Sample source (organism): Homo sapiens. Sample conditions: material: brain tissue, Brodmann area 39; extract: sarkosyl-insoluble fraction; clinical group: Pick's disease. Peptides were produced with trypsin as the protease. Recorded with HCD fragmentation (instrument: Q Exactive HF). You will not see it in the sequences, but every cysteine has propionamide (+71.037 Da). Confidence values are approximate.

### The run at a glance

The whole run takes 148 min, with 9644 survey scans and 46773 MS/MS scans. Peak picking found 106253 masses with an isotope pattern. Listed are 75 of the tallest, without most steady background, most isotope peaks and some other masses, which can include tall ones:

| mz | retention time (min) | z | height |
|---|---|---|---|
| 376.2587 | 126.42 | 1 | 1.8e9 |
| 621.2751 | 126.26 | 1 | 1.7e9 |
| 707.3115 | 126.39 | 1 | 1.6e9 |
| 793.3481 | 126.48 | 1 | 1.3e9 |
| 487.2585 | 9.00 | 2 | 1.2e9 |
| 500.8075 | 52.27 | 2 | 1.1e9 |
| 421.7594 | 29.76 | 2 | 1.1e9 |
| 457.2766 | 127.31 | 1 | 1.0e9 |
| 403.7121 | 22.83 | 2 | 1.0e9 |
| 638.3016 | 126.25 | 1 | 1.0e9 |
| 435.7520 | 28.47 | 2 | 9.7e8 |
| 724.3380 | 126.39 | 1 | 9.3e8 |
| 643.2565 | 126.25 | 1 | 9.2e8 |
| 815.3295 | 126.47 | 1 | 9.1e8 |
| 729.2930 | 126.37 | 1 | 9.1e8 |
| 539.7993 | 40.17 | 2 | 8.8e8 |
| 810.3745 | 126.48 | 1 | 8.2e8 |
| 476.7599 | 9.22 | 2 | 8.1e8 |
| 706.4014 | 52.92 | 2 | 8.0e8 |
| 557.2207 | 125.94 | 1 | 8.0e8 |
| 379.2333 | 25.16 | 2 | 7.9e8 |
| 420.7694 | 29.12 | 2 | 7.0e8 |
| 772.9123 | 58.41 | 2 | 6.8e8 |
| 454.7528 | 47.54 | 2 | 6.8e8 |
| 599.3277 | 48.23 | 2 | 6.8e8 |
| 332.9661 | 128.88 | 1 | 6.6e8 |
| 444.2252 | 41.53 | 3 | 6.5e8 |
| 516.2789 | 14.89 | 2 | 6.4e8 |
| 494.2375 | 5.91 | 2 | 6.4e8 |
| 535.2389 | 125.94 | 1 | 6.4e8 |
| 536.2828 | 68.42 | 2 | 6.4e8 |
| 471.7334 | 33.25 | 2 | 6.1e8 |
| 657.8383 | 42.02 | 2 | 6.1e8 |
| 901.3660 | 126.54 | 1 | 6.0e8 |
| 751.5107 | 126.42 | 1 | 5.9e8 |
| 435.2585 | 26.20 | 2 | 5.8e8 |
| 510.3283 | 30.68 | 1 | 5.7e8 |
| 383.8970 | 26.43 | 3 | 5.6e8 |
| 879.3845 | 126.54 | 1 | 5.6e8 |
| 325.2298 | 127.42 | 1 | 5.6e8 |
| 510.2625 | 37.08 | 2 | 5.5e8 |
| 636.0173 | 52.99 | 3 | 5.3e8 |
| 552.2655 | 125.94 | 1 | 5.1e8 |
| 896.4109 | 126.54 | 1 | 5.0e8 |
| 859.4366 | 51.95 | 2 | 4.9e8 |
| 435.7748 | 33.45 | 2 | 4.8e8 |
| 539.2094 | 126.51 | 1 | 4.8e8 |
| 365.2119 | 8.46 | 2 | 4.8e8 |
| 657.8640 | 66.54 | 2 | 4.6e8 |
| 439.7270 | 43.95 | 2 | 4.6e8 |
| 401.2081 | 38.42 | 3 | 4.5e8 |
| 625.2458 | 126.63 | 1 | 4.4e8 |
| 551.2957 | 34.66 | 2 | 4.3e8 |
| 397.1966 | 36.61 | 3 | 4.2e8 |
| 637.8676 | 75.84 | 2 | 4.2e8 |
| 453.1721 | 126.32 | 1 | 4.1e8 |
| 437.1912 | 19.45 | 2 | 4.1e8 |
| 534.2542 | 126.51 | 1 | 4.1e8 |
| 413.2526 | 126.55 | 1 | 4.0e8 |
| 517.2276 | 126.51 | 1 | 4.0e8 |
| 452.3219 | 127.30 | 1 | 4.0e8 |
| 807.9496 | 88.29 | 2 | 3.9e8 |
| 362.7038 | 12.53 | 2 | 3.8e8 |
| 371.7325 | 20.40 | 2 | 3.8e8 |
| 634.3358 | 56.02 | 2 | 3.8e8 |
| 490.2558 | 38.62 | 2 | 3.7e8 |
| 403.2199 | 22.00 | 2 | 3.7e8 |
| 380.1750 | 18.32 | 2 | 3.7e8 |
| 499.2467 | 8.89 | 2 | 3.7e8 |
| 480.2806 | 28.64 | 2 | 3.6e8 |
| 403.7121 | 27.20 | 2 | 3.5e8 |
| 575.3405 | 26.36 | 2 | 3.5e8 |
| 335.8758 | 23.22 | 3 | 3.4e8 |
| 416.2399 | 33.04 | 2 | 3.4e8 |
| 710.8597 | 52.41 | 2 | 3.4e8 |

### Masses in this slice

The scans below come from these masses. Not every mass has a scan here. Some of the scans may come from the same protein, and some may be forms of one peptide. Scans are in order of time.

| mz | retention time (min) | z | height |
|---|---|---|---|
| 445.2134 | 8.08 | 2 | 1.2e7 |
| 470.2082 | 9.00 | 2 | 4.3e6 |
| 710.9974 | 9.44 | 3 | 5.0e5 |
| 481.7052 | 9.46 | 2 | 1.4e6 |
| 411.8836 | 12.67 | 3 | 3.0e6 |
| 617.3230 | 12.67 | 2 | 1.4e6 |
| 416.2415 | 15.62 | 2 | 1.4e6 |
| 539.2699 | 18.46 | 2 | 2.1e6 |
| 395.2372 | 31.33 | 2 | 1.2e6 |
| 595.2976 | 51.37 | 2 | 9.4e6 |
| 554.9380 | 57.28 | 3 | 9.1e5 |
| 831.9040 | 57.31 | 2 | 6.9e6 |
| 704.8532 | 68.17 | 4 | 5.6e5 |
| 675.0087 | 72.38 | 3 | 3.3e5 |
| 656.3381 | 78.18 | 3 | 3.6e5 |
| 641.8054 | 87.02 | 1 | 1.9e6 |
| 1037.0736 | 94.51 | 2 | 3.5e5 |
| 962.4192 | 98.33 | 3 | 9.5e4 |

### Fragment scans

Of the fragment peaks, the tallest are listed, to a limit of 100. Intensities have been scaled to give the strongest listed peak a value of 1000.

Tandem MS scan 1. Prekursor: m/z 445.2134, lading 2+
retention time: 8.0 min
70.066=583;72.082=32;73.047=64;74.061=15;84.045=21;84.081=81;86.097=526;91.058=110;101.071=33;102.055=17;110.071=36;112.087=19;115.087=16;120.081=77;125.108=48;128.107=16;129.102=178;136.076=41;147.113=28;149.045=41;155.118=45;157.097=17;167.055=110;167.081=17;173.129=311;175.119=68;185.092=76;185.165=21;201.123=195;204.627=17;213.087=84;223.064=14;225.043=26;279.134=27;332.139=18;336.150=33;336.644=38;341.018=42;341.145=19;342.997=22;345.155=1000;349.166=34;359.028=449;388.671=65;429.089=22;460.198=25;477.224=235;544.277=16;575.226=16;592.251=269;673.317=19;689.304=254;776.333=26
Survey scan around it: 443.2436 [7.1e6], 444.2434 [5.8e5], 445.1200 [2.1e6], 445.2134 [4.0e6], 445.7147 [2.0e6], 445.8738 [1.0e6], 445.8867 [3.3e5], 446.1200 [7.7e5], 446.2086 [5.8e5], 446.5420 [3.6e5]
Top candidate: LSPDQCR [0.99]
Labelled peaks: {"y1+": 175.119, "y2+": 349.166, "y3+": 477.224, "y4+": 592.251, "y5+": 689.304, "y5++": 345.155, "y6+": 776.333, "y6++": 388.671, "b2+": 201.123, "y2-NH3+": 332.139, "y3-NH3+": 460.198, "y4-NH3+": 575.226, "y5-H2O++": 336.150, "y5-NH3++": 336.644, "a2+": 173.129, "int(SP-CO)": 157.097, "int(SP-H2O)": 167.081, "int(SP)": 185.092, "int(PD)": 213.087, "int(PDQ)": 341.145, "imm P": 70.066, "imm Q-NH3": 84.045, "imm L/I": 86.097, "imm Q": 101.071, "imm R-NH3": 112.087}

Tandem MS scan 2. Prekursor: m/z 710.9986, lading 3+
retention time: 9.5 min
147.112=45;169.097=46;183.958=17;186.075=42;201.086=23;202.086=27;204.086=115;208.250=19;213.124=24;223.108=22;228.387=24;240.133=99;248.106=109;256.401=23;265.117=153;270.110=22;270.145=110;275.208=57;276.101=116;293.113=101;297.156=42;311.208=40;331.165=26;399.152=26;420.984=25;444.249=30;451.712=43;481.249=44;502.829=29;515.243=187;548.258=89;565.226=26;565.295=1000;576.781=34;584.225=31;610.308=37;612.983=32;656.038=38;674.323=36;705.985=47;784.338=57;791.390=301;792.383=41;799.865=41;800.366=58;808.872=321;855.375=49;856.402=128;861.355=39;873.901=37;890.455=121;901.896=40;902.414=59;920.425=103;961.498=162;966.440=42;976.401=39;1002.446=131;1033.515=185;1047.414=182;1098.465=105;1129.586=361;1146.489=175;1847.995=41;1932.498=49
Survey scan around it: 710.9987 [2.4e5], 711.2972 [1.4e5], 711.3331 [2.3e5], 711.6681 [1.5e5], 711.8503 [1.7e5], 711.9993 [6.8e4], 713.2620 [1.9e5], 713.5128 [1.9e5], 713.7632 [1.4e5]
Top candidate: KAEGEPGDEGQLEDKGSQEK [0.90]
Labelled peaks: {"y1+": 147.112, "y5+": 548.258, "y7+": 791.390, "y8+": 920.425, "y9+": 1033.515, "y12++": 674.323, "y15++": 808.872, "y17++": 901.896, "y18++": 966.440, "b5+": 515.243, "b8+": 784.338, "b11+": 1098.465, "y8-H2O+": 902.414, "y8-H2O++": 451.712, "y15-H2O++": 799.865, "y15-NH3++": 800.366, "b17-H2O++": 855.375, "int(EPGD)": 399.152, "int(PGDEGQ)": 584.225}

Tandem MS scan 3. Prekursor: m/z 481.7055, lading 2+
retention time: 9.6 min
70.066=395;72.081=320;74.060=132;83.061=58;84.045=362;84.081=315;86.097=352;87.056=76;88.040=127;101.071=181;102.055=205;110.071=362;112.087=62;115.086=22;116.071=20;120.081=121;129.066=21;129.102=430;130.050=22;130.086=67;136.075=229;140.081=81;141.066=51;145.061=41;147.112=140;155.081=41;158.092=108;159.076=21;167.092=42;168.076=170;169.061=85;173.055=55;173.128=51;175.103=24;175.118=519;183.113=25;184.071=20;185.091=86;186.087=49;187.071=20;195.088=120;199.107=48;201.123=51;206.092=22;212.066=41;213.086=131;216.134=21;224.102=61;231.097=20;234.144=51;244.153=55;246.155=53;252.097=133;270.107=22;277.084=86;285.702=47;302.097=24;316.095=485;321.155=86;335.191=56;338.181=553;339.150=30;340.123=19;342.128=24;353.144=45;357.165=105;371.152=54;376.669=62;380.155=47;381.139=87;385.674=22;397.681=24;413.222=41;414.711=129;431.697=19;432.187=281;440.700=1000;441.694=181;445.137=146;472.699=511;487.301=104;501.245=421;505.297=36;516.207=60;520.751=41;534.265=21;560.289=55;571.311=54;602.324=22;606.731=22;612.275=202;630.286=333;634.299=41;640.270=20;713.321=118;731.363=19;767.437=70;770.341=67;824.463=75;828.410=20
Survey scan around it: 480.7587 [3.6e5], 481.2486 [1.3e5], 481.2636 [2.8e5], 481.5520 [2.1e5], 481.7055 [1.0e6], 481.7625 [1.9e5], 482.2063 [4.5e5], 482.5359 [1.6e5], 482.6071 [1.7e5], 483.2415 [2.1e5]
Top candidate: QGM(+15.99)EYYR [0.99]
Labelled peaks: {"y1+": 175.118, "y2+": 338.181, "y3+": 501.245, "y4+": 630.286, "b2+": 186.087, "y2-NH3+": 321.155, "y4-H2O+": 612.275, "y5-CH4SO+": 713.321, "y5-H2O++": 380.155, "y6-CH4SO+": 770.341, "b2-H2O+": 168.076, "b2-NH3+": 169.061, "b3-NH3+": 316.095, "b4-NH3+": 445.137, "a1+": 101.071, "a2+": 158.092, "parent-H2O++": 472.699, "imm E-H2O": 84.045, "imm E": 102.055, "imm R-NH3": 112.087, "imm Y": 136.075}

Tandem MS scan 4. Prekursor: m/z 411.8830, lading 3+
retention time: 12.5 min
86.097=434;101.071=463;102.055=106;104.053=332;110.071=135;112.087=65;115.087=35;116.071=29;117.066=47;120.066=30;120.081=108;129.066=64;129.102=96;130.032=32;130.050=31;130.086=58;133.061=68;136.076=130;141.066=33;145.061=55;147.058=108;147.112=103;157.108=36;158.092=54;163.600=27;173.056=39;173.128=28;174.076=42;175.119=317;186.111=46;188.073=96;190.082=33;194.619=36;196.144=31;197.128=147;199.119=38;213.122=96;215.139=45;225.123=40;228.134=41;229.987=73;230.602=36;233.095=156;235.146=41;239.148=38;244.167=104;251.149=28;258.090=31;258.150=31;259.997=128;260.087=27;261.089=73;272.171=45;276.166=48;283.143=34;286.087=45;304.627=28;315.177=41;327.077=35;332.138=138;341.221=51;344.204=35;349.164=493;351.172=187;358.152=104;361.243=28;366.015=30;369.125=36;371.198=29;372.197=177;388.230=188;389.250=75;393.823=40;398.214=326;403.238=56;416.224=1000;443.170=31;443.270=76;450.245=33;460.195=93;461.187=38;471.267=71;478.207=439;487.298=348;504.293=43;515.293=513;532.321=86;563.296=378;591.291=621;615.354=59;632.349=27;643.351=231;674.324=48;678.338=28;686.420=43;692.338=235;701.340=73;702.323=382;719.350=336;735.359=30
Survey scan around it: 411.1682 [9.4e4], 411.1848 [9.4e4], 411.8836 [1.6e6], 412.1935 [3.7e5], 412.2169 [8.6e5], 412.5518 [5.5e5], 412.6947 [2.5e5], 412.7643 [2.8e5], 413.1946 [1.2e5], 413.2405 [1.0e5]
Top candidate: RGTTVQLECR [0.99]
Labelled peaks: {"y1+": 175.119, "y2+": 349.164, "y3+": 478.207, "y4+": 591.291, "y5+": 719.350, "b3+": 315.177, "b3++": 158.092, "b4+": 416.224, "b5+": 515.293, "b5++": 258.150, "b6+": 643.351, "y1-H2O+": 157.108, "y2-NH3+": 332.138, "y3-H2O+": 460.195, "y3-H2O++": 230.602, "y5-H2O+": 701.340, "y5-NH3+": 702.323, "y5-H2O++": 351.172, "b4-H2O+": 398.214, "a4+": 388.230, "a5+": 487.298, "a6+": 615.354, "int(VQ)": 228.134, "imm L/I": 86.097, "imm Q": 101.071, "imm E": 102.055, "imm R-NH3": 112.087}

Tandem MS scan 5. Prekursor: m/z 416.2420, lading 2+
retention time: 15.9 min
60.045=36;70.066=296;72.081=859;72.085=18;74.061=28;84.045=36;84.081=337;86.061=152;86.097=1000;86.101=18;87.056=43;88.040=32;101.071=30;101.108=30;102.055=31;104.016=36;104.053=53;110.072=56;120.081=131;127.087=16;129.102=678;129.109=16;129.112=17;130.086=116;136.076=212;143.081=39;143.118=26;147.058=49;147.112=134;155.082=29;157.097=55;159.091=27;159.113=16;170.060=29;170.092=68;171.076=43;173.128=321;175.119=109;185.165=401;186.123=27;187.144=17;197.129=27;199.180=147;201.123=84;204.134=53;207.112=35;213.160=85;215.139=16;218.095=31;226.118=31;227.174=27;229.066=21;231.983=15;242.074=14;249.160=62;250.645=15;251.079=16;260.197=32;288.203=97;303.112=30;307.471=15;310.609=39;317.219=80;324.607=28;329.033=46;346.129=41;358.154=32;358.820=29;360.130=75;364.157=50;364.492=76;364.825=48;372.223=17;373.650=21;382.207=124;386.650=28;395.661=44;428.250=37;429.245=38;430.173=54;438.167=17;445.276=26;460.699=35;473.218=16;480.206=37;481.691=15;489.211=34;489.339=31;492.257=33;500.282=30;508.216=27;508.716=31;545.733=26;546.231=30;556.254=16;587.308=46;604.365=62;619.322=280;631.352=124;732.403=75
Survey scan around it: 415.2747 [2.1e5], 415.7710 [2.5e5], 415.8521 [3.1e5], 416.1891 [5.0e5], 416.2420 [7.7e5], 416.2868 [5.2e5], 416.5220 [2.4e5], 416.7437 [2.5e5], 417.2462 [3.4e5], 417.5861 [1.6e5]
Top candidate: VLCQGLK [0.99]
Labelled peaks: {"y1+": 147.112, "y2+": 260.197, "y3+": 317.219, "y4+": 445.276, "y5+": 619.322, "y6+": 732.403, "b2+": 213.160, "y1-H2O+": 129.102, "y1-NH3+": 130.086, "y4-NH3+": 428.250, "a2+": 185.165, "int(CQG)": 360.130, "int(LCQG)": 473.218, "imm V": 72.081, "imm Q-NH3": 84.045, "imm K-NH3": 84.081, "imm L/I": 86.097, "imm Q": 101.071, "imm K": 101.108}

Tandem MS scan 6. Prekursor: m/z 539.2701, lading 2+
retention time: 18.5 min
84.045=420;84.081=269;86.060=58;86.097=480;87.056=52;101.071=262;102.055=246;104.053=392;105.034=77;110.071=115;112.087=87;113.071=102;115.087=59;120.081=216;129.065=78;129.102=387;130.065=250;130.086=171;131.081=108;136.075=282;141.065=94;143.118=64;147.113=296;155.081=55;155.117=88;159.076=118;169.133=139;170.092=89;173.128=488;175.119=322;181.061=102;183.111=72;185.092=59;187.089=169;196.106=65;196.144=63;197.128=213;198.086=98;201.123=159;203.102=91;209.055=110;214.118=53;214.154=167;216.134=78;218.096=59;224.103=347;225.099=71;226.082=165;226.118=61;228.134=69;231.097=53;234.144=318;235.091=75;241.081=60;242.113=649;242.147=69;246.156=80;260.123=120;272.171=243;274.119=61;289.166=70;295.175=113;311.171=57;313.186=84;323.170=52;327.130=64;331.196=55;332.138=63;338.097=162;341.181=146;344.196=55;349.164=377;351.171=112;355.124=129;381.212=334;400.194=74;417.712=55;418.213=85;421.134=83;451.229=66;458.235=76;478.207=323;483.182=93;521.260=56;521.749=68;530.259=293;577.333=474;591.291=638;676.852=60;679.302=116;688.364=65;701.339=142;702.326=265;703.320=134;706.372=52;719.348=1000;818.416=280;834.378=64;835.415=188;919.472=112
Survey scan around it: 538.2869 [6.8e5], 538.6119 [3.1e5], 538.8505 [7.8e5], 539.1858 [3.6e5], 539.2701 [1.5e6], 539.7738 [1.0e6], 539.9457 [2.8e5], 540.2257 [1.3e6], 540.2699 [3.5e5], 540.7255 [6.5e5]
Against scan 4, this peptide measures about 156.10 Da lighter. The peaks in common include scan 4's y1+, y2+, y3+, y4+ and y5+. Moved by the same mass: scan 4's b3+ to 159.076 (b2+ here), b4+ to 260.123 (b3+ here).
Top candidate: GTTVQLECR [0.99]
Labelled peaks: {"y1+": 175.119, "y2+": 349.164, "y3+": 478.207, "y4+": 591.291, "y5+": 719.348, "y6+": 818.416, "y7+": 919.472, "b2+": 159.076, "b3+": 260.123, "y2-NH3+": 332.138, "y5-H2O+": 701.339, "y5-NH3+": 702.326, "y5-H2O++": 351.171, "y7-H2O++": 451.229, "b2-H2O+": 141.065, "b3-H2O+": 242.113, "b4-H2O+": 341.181, "a2+": 131.081, "imm E-H2O": 84.045, "imm L/I": 86.097, "imm Q": 101.071, "imm E": 102.055, "imm R-NH3": 112.087}

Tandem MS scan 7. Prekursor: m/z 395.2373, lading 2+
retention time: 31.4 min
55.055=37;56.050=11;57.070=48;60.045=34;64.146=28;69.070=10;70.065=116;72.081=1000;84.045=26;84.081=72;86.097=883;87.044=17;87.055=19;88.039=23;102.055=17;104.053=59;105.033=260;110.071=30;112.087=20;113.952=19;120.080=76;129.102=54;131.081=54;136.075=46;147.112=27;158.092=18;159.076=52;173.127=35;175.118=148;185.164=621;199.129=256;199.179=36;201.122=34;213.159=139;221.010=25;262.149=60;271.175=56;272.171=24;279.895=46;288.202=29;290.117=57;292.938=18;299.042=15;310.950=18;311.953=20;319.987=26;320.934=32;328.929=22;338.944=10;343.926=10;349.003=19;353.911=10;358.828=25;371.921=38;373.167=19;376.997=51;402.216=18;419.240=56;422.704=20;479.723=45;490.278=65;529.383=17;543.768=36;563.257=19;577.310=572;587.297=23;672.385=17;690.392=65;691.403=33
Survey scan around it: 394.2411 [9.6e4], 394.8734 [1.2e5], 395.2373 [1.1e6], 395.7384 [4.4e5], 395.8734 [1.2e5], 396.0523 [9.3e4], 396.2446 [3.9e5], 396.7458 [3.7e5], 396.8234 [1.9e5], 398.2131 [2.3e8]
Top candidate: VLSAMIR [0.99]
Labelled peaks: {"y1+": 175.118, "y2+": 288.202, "y3+": 419.240, "y4+": 490.278, "y5+": 577.310, "y6+": 690.392, "b2+": 213.159, "y1-NH3+": 158.092, "y2-NH3+": 271.175, "y3-NH3+": 402.216, "y6-H2O+": 672.385, "a2+": 185.164, "int(SA-CO)": 131.081, "int(SA)": 159.076, "int(LS-CO)": 173.127, "int(LS)": 201.122, "int(SAM)": 290.117, "imm S": 60.045, "imm V": 72.081, "imm L/I": 86.097, "imm M": 104.053, "imm R-NH3": 112.087}

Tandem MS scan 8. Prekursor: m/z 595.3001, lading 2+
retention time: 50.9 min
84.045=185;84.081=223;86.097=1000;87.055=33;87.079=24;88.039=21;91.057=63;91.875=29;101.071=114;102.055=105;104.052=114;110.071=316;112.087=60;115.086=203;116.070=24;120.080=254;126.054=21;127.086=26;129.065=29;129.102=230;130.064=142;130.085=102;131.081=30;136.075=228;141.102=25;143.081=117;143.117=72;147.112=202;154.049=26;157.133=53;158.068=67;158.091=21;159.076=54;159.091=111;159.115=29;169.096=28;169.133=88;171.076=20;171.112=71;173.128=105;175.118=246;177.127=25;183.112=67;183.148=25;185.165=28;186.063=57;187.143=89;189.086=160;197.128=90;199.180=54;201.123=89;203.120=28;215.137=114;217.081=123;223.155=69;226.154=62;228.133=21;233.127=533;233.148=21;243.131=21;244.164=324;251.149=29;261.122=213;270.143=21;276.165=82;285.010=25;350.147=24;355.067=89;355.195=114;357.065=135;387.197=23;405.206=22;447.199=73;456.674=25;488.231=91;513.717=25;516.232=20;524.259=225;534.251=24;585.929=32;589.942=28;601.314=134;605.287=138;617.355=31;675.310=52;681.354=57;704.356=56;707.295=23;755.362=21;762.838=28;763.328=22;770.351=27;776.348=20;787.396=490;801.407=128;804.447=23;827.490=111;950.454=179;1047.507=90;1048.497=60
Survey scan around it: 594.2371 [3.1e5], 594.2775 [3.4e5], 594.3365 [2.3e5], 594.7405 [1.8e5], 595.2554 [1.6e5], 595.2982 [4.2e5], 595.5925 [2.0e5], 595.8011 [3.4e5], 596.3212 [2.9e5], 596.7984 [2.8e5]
Top candidate: AAPYWLDEPK [0.99]
Labelled peaks: {"y1+": 147.112, "y2+": 244.164, "y4+": 488.231, "y5+": 601.314, "y6+": 787.396, "y7+": 950.454, "y8+": 1047.507, "y8++": 524.259, "b2+": 143.081, "y1-H2O+": 129.102, "y1-NH3+": 130.085, "y2-H2O+": 226.154, "y3-H2O+": 355.195, "a2+": 115.086, "int(PYW)": 447.199, "int(PYWLD)": 675.310, "imm E-H2O": 84.045, "imm K-NH3": 84.081, "imm L/I": 86.097, "imm D": 88.039, "imm E": 102.055, "imm Y": 136.075, "imm W": 159.091}

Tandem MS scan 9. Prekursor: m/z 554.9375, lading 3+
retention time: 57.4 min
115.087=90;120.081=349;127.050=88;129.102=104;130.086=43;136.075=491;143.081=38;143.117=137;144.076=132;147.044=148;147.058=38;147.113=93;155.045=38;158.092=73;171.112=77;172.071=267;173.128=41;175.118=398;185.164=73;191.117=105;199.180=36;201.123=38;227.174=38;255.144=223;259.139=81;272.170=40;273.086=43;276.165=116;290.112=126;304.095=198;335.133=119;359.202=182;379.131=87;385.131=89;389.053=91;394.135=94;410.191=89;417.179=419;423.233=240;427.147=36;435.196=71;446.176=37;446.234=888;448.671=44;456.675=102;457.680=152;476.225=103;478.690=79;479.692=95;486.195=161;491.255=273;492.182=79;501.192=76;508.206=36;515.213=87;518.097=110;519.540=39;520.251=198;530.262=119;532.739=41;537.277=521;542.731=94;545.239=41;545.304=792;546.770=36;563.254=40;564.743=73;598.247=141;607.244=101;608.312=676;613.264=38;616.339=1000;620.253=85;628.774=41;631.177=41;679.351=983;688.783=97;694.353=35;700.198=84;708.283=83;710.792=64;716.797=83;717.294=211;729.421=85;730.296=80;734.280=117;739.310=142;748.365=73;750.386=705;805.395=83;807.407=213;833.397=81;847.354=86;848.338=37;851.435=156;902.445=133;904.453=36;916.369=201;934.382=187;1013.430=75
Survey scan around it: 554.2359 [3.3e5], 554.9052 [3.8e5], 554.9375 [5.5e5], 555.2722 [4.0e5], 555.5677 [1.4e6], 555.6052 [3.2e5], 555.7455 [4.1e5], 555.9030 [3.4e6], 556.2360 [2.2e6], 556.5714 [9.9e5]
Top candidate: CELLSDDSLAVSSPR [0.99]
Labelled peaks: {"y1+": 175.118, "y2+": 272.170, "y3+": 359.202, "y4+": 446.234, "y5+": 545.304, "y6+": 616.339, "y7+": 729.421, "b2+": 304.095, "b3+": 417.179, "b4+": 530.262, "b7+": 847.354, "b8+": 934.382, "y1-NH3+": 158.092, "y2-NH3+": 255.144, "b8-H2O+": 916.369, "a1+": 147.058}

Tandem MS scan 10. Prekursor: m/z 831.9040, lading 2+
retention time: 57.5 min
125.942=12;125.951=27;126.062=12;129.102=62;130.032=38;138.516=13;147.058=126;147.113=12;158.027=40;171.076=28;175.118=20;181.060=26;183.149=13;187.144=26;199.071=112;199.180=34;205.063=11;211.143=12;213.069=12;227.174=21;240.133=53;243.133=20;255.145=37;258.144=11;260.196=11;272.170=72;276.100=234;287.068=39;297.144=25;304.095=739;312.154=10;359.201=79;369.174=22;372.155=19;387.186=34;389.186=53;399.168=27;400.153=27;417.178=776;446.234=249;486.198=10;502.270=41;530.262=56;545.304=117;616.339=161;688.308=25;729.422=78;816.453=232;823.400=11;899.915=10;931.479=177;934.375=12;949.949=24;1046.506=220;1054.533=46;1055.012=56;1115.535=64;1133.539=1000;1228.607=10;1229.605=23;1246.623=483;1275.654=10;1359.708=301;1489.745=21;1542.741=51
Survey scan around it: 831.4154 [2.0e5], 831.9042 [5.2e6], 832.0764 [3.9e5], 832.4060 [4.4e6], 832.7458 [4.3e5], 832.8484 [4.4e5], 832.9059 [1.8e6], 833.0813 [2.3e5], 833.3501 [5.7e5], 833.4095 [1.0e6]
Same neutral mass as scan 9, in a different charge state and at about the same time. Shared peaks include scan 9's b8+, y1+, y2+, y3+, y4+, y5+, y6+ and y7+.
Top candidate: CELLSDDSLAVSSPR [0.99]
Labelled peaks: {"y1+": 175.118, "y2+": 272.170, "y3+": 359.201, "y4+": 446.234, "y5+": 545.304, "y6+": 616.339, "y7+": 729.422, "y8+": 816.453, "y9+": 931.479, "y10+": 1046.506, "y11+": 1133.539, "y12+": 1246.623, "y13+": 1359.708, "b2+": 304.095, "b3+": 417.178, "b4+": 530.262, "b8+": 934.375, "y2-NH3+": 255.145, "y11-H2O+": 1115.535, "y12-H2O+": 1228.607, "y12-NH3+": 1229.605, "b3-H2O+": 399.168, "a1+": 147.058, "a2+": 276.100, "a3+": 389.186, "a4+": 502.270, "int(LL-CO)": 199.180, "int(LL)": 227.174, "int(AVS-H2O)": 240.133, "int(EL)": 243.133, "int(AVS)": 258.144, "int(DSLA)": 387.186}

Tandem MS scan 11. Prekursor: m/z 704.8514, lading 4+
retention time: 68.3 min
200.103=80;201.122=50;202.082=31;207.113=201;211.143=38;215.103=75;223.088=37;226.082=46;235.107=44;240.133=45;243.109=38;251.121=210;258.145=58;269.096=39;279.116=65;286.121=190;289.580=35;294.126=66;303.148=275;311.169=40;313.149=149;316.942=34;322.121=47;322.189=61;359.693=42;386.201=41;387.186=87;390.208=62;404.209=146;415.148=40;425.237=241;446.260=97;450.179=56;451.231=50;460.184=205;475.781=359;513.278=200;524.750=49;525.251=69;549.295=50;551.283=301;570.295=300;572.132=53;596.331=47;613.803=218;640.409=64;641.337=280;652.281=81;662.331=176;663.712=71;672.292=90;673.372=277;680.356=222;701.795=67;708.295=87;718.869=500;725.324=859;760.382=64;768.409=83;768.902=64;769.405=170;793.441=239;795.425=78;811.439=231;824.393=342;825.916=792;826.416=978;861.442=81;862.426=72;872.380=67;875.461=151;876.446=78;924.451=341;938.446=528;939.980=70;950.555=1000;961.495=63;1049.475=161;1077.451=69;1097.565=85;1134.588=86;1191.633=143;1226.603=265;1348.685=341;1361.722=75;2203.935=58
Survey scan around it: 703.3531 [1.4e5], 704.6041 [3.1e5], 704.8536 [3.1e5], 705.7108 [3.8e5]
Top candidate: CKPVNTFVHEPLVDVQNVCFQEK as its M+1 isotope [0.70]; else CKPVNTFVHEPLVDVQ(+0.98)NVCFQEK [0.30]
The extra dalton could be deamidation or an isotope peak.
Labelled peaks under the best match: {"y3+": 404.209, "y4+": 551.283, "y5+": 725.324, "y6+": 824.393, "y7+": 938.446, "b2+": 303.148, "b7+": 861.442, "b9+": 1097.565, "b10+": 1226.603, "b10++": 613.803, "b11++": 662.331, "b12++": 718.869, "b13++": 768.409, "b14++": 825.916, "b15++": 875.461, "y2-H2O+": 258.145, "y3-H2O+": 386.201, "y3-NH3+": 387.186, "y5-NH3+": 708.295, "y8-NH3+": 1049.475, "y8-H2O++": 524.750, "b2-NH3+": 286.121, "int(PVN)": 311.169, "int(PLVD)": 425.237, "int(CFQ)": 450.179, "y8-H2O++ M+1": 525.251, "b14++ M+1": 826.416}

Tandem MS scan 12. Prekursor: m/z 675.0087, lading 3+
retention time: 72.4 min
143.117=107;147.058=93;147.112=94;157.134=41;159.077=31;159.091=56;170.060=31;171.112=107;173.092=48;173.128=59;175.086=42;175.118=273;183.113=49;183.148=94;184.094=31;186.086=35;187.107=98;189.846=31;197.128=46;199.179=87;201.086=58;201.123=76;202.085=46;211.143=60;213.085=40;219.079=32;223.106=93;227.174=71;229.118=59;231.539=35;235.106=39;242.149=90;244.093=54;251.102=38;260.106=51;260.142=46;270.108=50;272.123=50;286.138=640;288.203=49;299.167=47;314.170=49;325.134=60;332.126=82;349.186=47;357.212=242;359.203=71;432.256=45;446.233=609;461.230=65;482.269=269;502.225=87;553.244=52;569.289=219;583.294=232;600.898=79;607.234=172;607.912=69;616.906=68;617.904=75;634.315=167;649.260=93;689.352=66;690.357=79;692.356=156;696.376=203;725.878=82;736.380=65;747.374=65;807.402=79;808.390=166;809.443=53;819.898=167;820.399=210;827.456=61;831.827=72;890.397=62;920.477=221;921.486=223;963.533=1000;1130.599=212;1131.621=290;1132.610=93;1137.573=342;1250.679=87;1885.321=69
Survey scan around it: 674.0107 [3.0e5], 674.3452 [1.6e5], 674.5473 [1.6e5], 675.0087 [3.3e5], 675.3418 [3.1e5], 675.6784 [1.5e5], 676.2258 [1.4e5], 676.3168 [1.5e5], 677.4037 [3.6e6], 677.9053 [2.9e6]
Top candidate: LGDVGMAELCPGLLHPSSR [0.99]
Labelled peaks: {"y1+": 175.118, "y3+": 349.186, "y4+": 446.233, "y5+": 583.294, "y6+": 696.376, "y9+": 963.533, "y9++": 482.269, "y10+": 1137.573, "y10++": 569.289, "y12++": 690.357, "y13++": 725.878, "y15++": 819.898, "b2+": 171.112, "b3+": 286.138, "a2+": 143.117, "int(AE-CO)": 173.092, "int(LL-CO)": 199.179, "int(AE)": 201.086, "int(LL)": 227.174, "int(GMA)": 260.106, "int(GDV)": 272.123, "int(AEL)": 314.170, "int(MAE)": 332.126, "y15++ M+1": 820.399}
Apparently also in the isolation window: AGGSASAM(+15.99)LQPLLDNQVGFK, 3+, precursor 674.01. Ions: y1+ 147.112, b3+ 186.086, b7+ 502.225, b8+ 649.260, b10+ 890.397, y8+ 920.477

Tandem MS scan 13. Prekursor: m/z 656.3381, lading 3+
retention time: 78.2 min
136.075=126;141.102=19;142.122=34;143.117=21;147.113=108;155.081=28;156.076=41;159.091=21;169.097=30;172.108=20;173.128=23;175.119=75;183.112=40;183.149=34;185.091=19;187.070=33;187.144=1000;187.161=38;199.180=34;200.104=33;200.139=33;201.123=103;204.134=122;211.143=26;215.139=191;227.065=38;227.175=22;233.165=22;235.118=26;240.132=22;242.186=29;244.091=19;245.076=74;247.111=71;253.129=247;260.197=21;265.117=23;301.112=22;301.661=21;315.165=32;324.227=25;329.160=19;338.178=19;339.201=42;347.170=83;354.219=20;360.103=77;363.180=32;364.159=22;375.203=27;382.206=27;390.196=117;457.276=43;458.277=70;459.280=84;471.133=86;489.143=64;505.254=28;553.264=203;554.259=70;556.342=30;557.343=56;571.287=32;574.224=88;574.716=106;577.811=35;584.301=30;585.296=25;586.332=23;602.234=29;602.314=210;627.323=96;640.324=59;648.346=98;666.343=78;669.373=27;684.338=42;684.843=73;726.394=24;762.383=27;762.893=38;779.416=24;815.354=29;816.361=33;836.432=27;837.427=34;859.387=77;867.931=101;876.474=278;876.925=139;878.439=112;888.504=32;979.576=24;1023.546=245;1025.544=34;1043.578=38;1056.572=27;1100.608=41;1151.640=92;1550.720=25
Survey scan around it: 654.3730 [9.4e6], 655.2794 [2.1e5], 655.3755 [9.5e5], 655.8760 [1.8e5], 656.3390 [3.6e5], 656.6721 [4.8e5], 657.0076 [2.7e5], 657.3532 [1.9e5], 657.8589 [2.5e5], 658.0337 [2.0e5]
Top candidate: TIEDEDLKFPLIYGEGK [0.99]
Labelled peaks: {"y1+": 147.113, "y2+": 204.134, "y4+": 390.196, "y5+": 553.264, "y6+": 666.343, "y7+": 779.416, "y8+": 876.474, "y9+": 1023.546, "y10+": 1151.640, "y15++": 876.925, "b2+": 215.139, "b7+": 816.361, "y3-H2O+": 315.165, "y15-H2O++": 867.931, "a2+": 187.144, "int(PL-CO)": 183.149, "int(GE)": 187.070, "int(LI-CO)": 199.180, "int(PL)": 211.143, "int(ED-H2O)": 227.065, "int(LI)": 227.175, "int(LK)": 242.186, "int(GEG)": 244.091, "int(ED)": 245.076, "int(PLI)": 324.227, "int(DED)": 360.103, "int(EDED)": 489.143, "imm Y": 136.075}

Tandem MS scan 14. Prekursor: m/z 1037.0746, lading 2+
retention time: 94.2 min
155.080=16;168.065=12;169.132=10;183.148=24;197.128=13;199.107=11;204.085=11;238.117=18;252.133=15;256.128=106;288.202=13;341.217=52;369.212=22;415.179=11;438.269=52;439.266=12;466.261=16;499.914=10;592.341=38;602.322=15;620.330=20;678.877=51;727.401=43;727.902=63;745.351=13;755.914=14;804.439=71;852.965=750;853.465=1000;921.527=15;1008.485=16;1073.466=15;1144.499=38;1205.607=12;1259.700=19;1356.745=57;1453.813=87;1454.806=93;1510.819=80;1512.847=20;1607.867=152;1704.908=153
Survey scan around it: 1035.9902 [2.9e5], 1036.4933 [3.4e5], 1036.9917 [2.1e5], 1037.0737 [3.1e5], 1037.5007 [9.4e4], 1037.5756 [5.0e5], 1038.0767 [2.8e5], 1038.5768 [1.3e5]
Top candidate: TGPLPPGPPPEIVIYQELR [0.90]
Labelled peaks: {"y2+": 288.202, "y10+": 1259.700, "y11+": 1356.745, "y11++": 678.877, "y12++": 727.401, "y13+": 1510.819, "y13++": 755.914, "y14+": 1607.867, "y14++": 804.439, "y15+": 1704.908, "y15++": 852.965, "b3+": 256.128, "b4+": 369.212, "b5+": 466.261, "b3-H2O+": 238.117, "b7-H2O+": 602.322, "a4+": 341.217, "a5+": 438.269, "int(GP)": 155.080, "int(PPG)": 252.133, "y12++ M+1": 727.902, "y15++ M+1": 853.465}

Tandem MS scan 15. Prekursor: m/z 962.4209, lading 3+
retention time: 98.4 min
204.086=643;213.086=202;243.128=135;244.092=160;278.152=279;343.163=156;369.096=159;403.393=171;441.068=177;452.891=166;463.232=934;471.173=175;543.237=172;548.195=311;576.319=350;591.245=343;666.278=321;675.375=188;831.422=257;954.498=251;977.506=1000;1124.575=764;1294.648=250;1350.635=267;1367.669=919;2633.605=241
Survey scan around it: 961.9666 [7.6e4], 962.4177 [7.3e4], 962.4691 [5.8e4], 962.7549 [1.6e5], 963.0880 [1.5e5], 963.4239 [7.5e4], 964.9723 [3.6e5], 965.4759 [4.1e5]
Top candidate: ASPDGYDCYFDNVGGEFSNTVIGQMK [0.90]
Labelled peaks: {"y2+": 278.152, "y4+": 463.232, "y5+": 576.319, "y6+": 675.375, "y9+": 977.506, "y10+": 1124.575, "y13+": 1367.669, "b6+": 591.245, "y13-NH3+": 1350.635, "int(PD)": 213.086, "int(GGE)": 244.092, "int(VGGE)": 343.163, "int(PDGYD)": 548.195}

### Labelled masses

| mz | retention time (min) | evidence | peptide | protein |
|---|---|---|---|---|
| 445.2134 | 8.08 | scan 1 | LSPDQCR | APEH |
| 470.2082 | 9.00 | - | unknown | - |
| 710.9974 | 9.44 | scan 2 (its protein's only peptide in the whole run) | KAEGEPGDEGQLEDKGSQEK | TCEAL6 (rests on one peptide) |
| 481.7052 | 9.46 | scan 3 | QGM(+15.99)EYYR | APEH |
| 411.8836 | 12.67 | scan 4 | RGTTVQLECR | NFASC |
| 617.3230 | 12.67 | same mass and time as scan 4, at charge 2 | RGTTVQLECR | NFASC |
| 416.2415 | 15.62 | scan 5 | VLCQGLK | RNH1 |
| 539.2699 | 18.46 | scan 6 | GTTVQLECR | NFASC |
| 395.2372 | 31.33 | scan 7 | VLSAMIR | DNPH1 |
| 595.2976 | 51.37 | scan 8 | AAPYWLDEPK | NFASC |
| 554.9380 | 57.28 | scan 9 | CELLSDDSLAVSSPR | APEH |
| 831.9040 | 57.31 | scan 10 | CELLSDDSLAVSSPR | APEH |
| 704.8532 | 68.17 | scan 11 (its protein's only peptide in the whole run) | CKPVNTFVHEPLVDVQNVCFQEK as its M+1 isotope (uncertain) | RNASE1 (rests on one peptide) |
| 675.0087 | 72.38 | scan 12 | LGDVGMAELCPGLLHPSSR | RNH1 |
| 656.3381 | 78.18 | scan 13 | TIEDEDLKFPLIYGEGK | PPM1H |
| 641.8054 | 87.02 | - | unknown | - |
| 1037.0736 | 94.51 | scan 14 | TGPLPPGPPPEIVIYQELR | PTGR1 |
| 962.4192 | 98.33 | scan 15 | ASPDGYDCYFDNVGGEFSNTVIGQMK | PTGR1 |

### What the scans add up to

- Scans 1, 3, 9 and 10: 3 peptides of Acylamino-acid-releasing enzyme (APEH, P13798). These scans cover residues 292-313 and 682-688 of its 732 residues.
- Scans 4, 6 and 8: 3 peptides of Neurofascin (NFASC, O94856). These scans cover residues 335-344 and 535-544 of its 1347 residues.
- Scans 5 and 12: 2 peptides of Ribonuclease inhibitor (RNH1, P13489). These scans cover residues 189-195 and 239-257 of its 461 residues.
- Scans 14 and 15: 2 peptides of Prostaglandin reductase 1 (PTGR1, Q14914). These scans cover residues 206-231 and 248-266 of its 329 residues.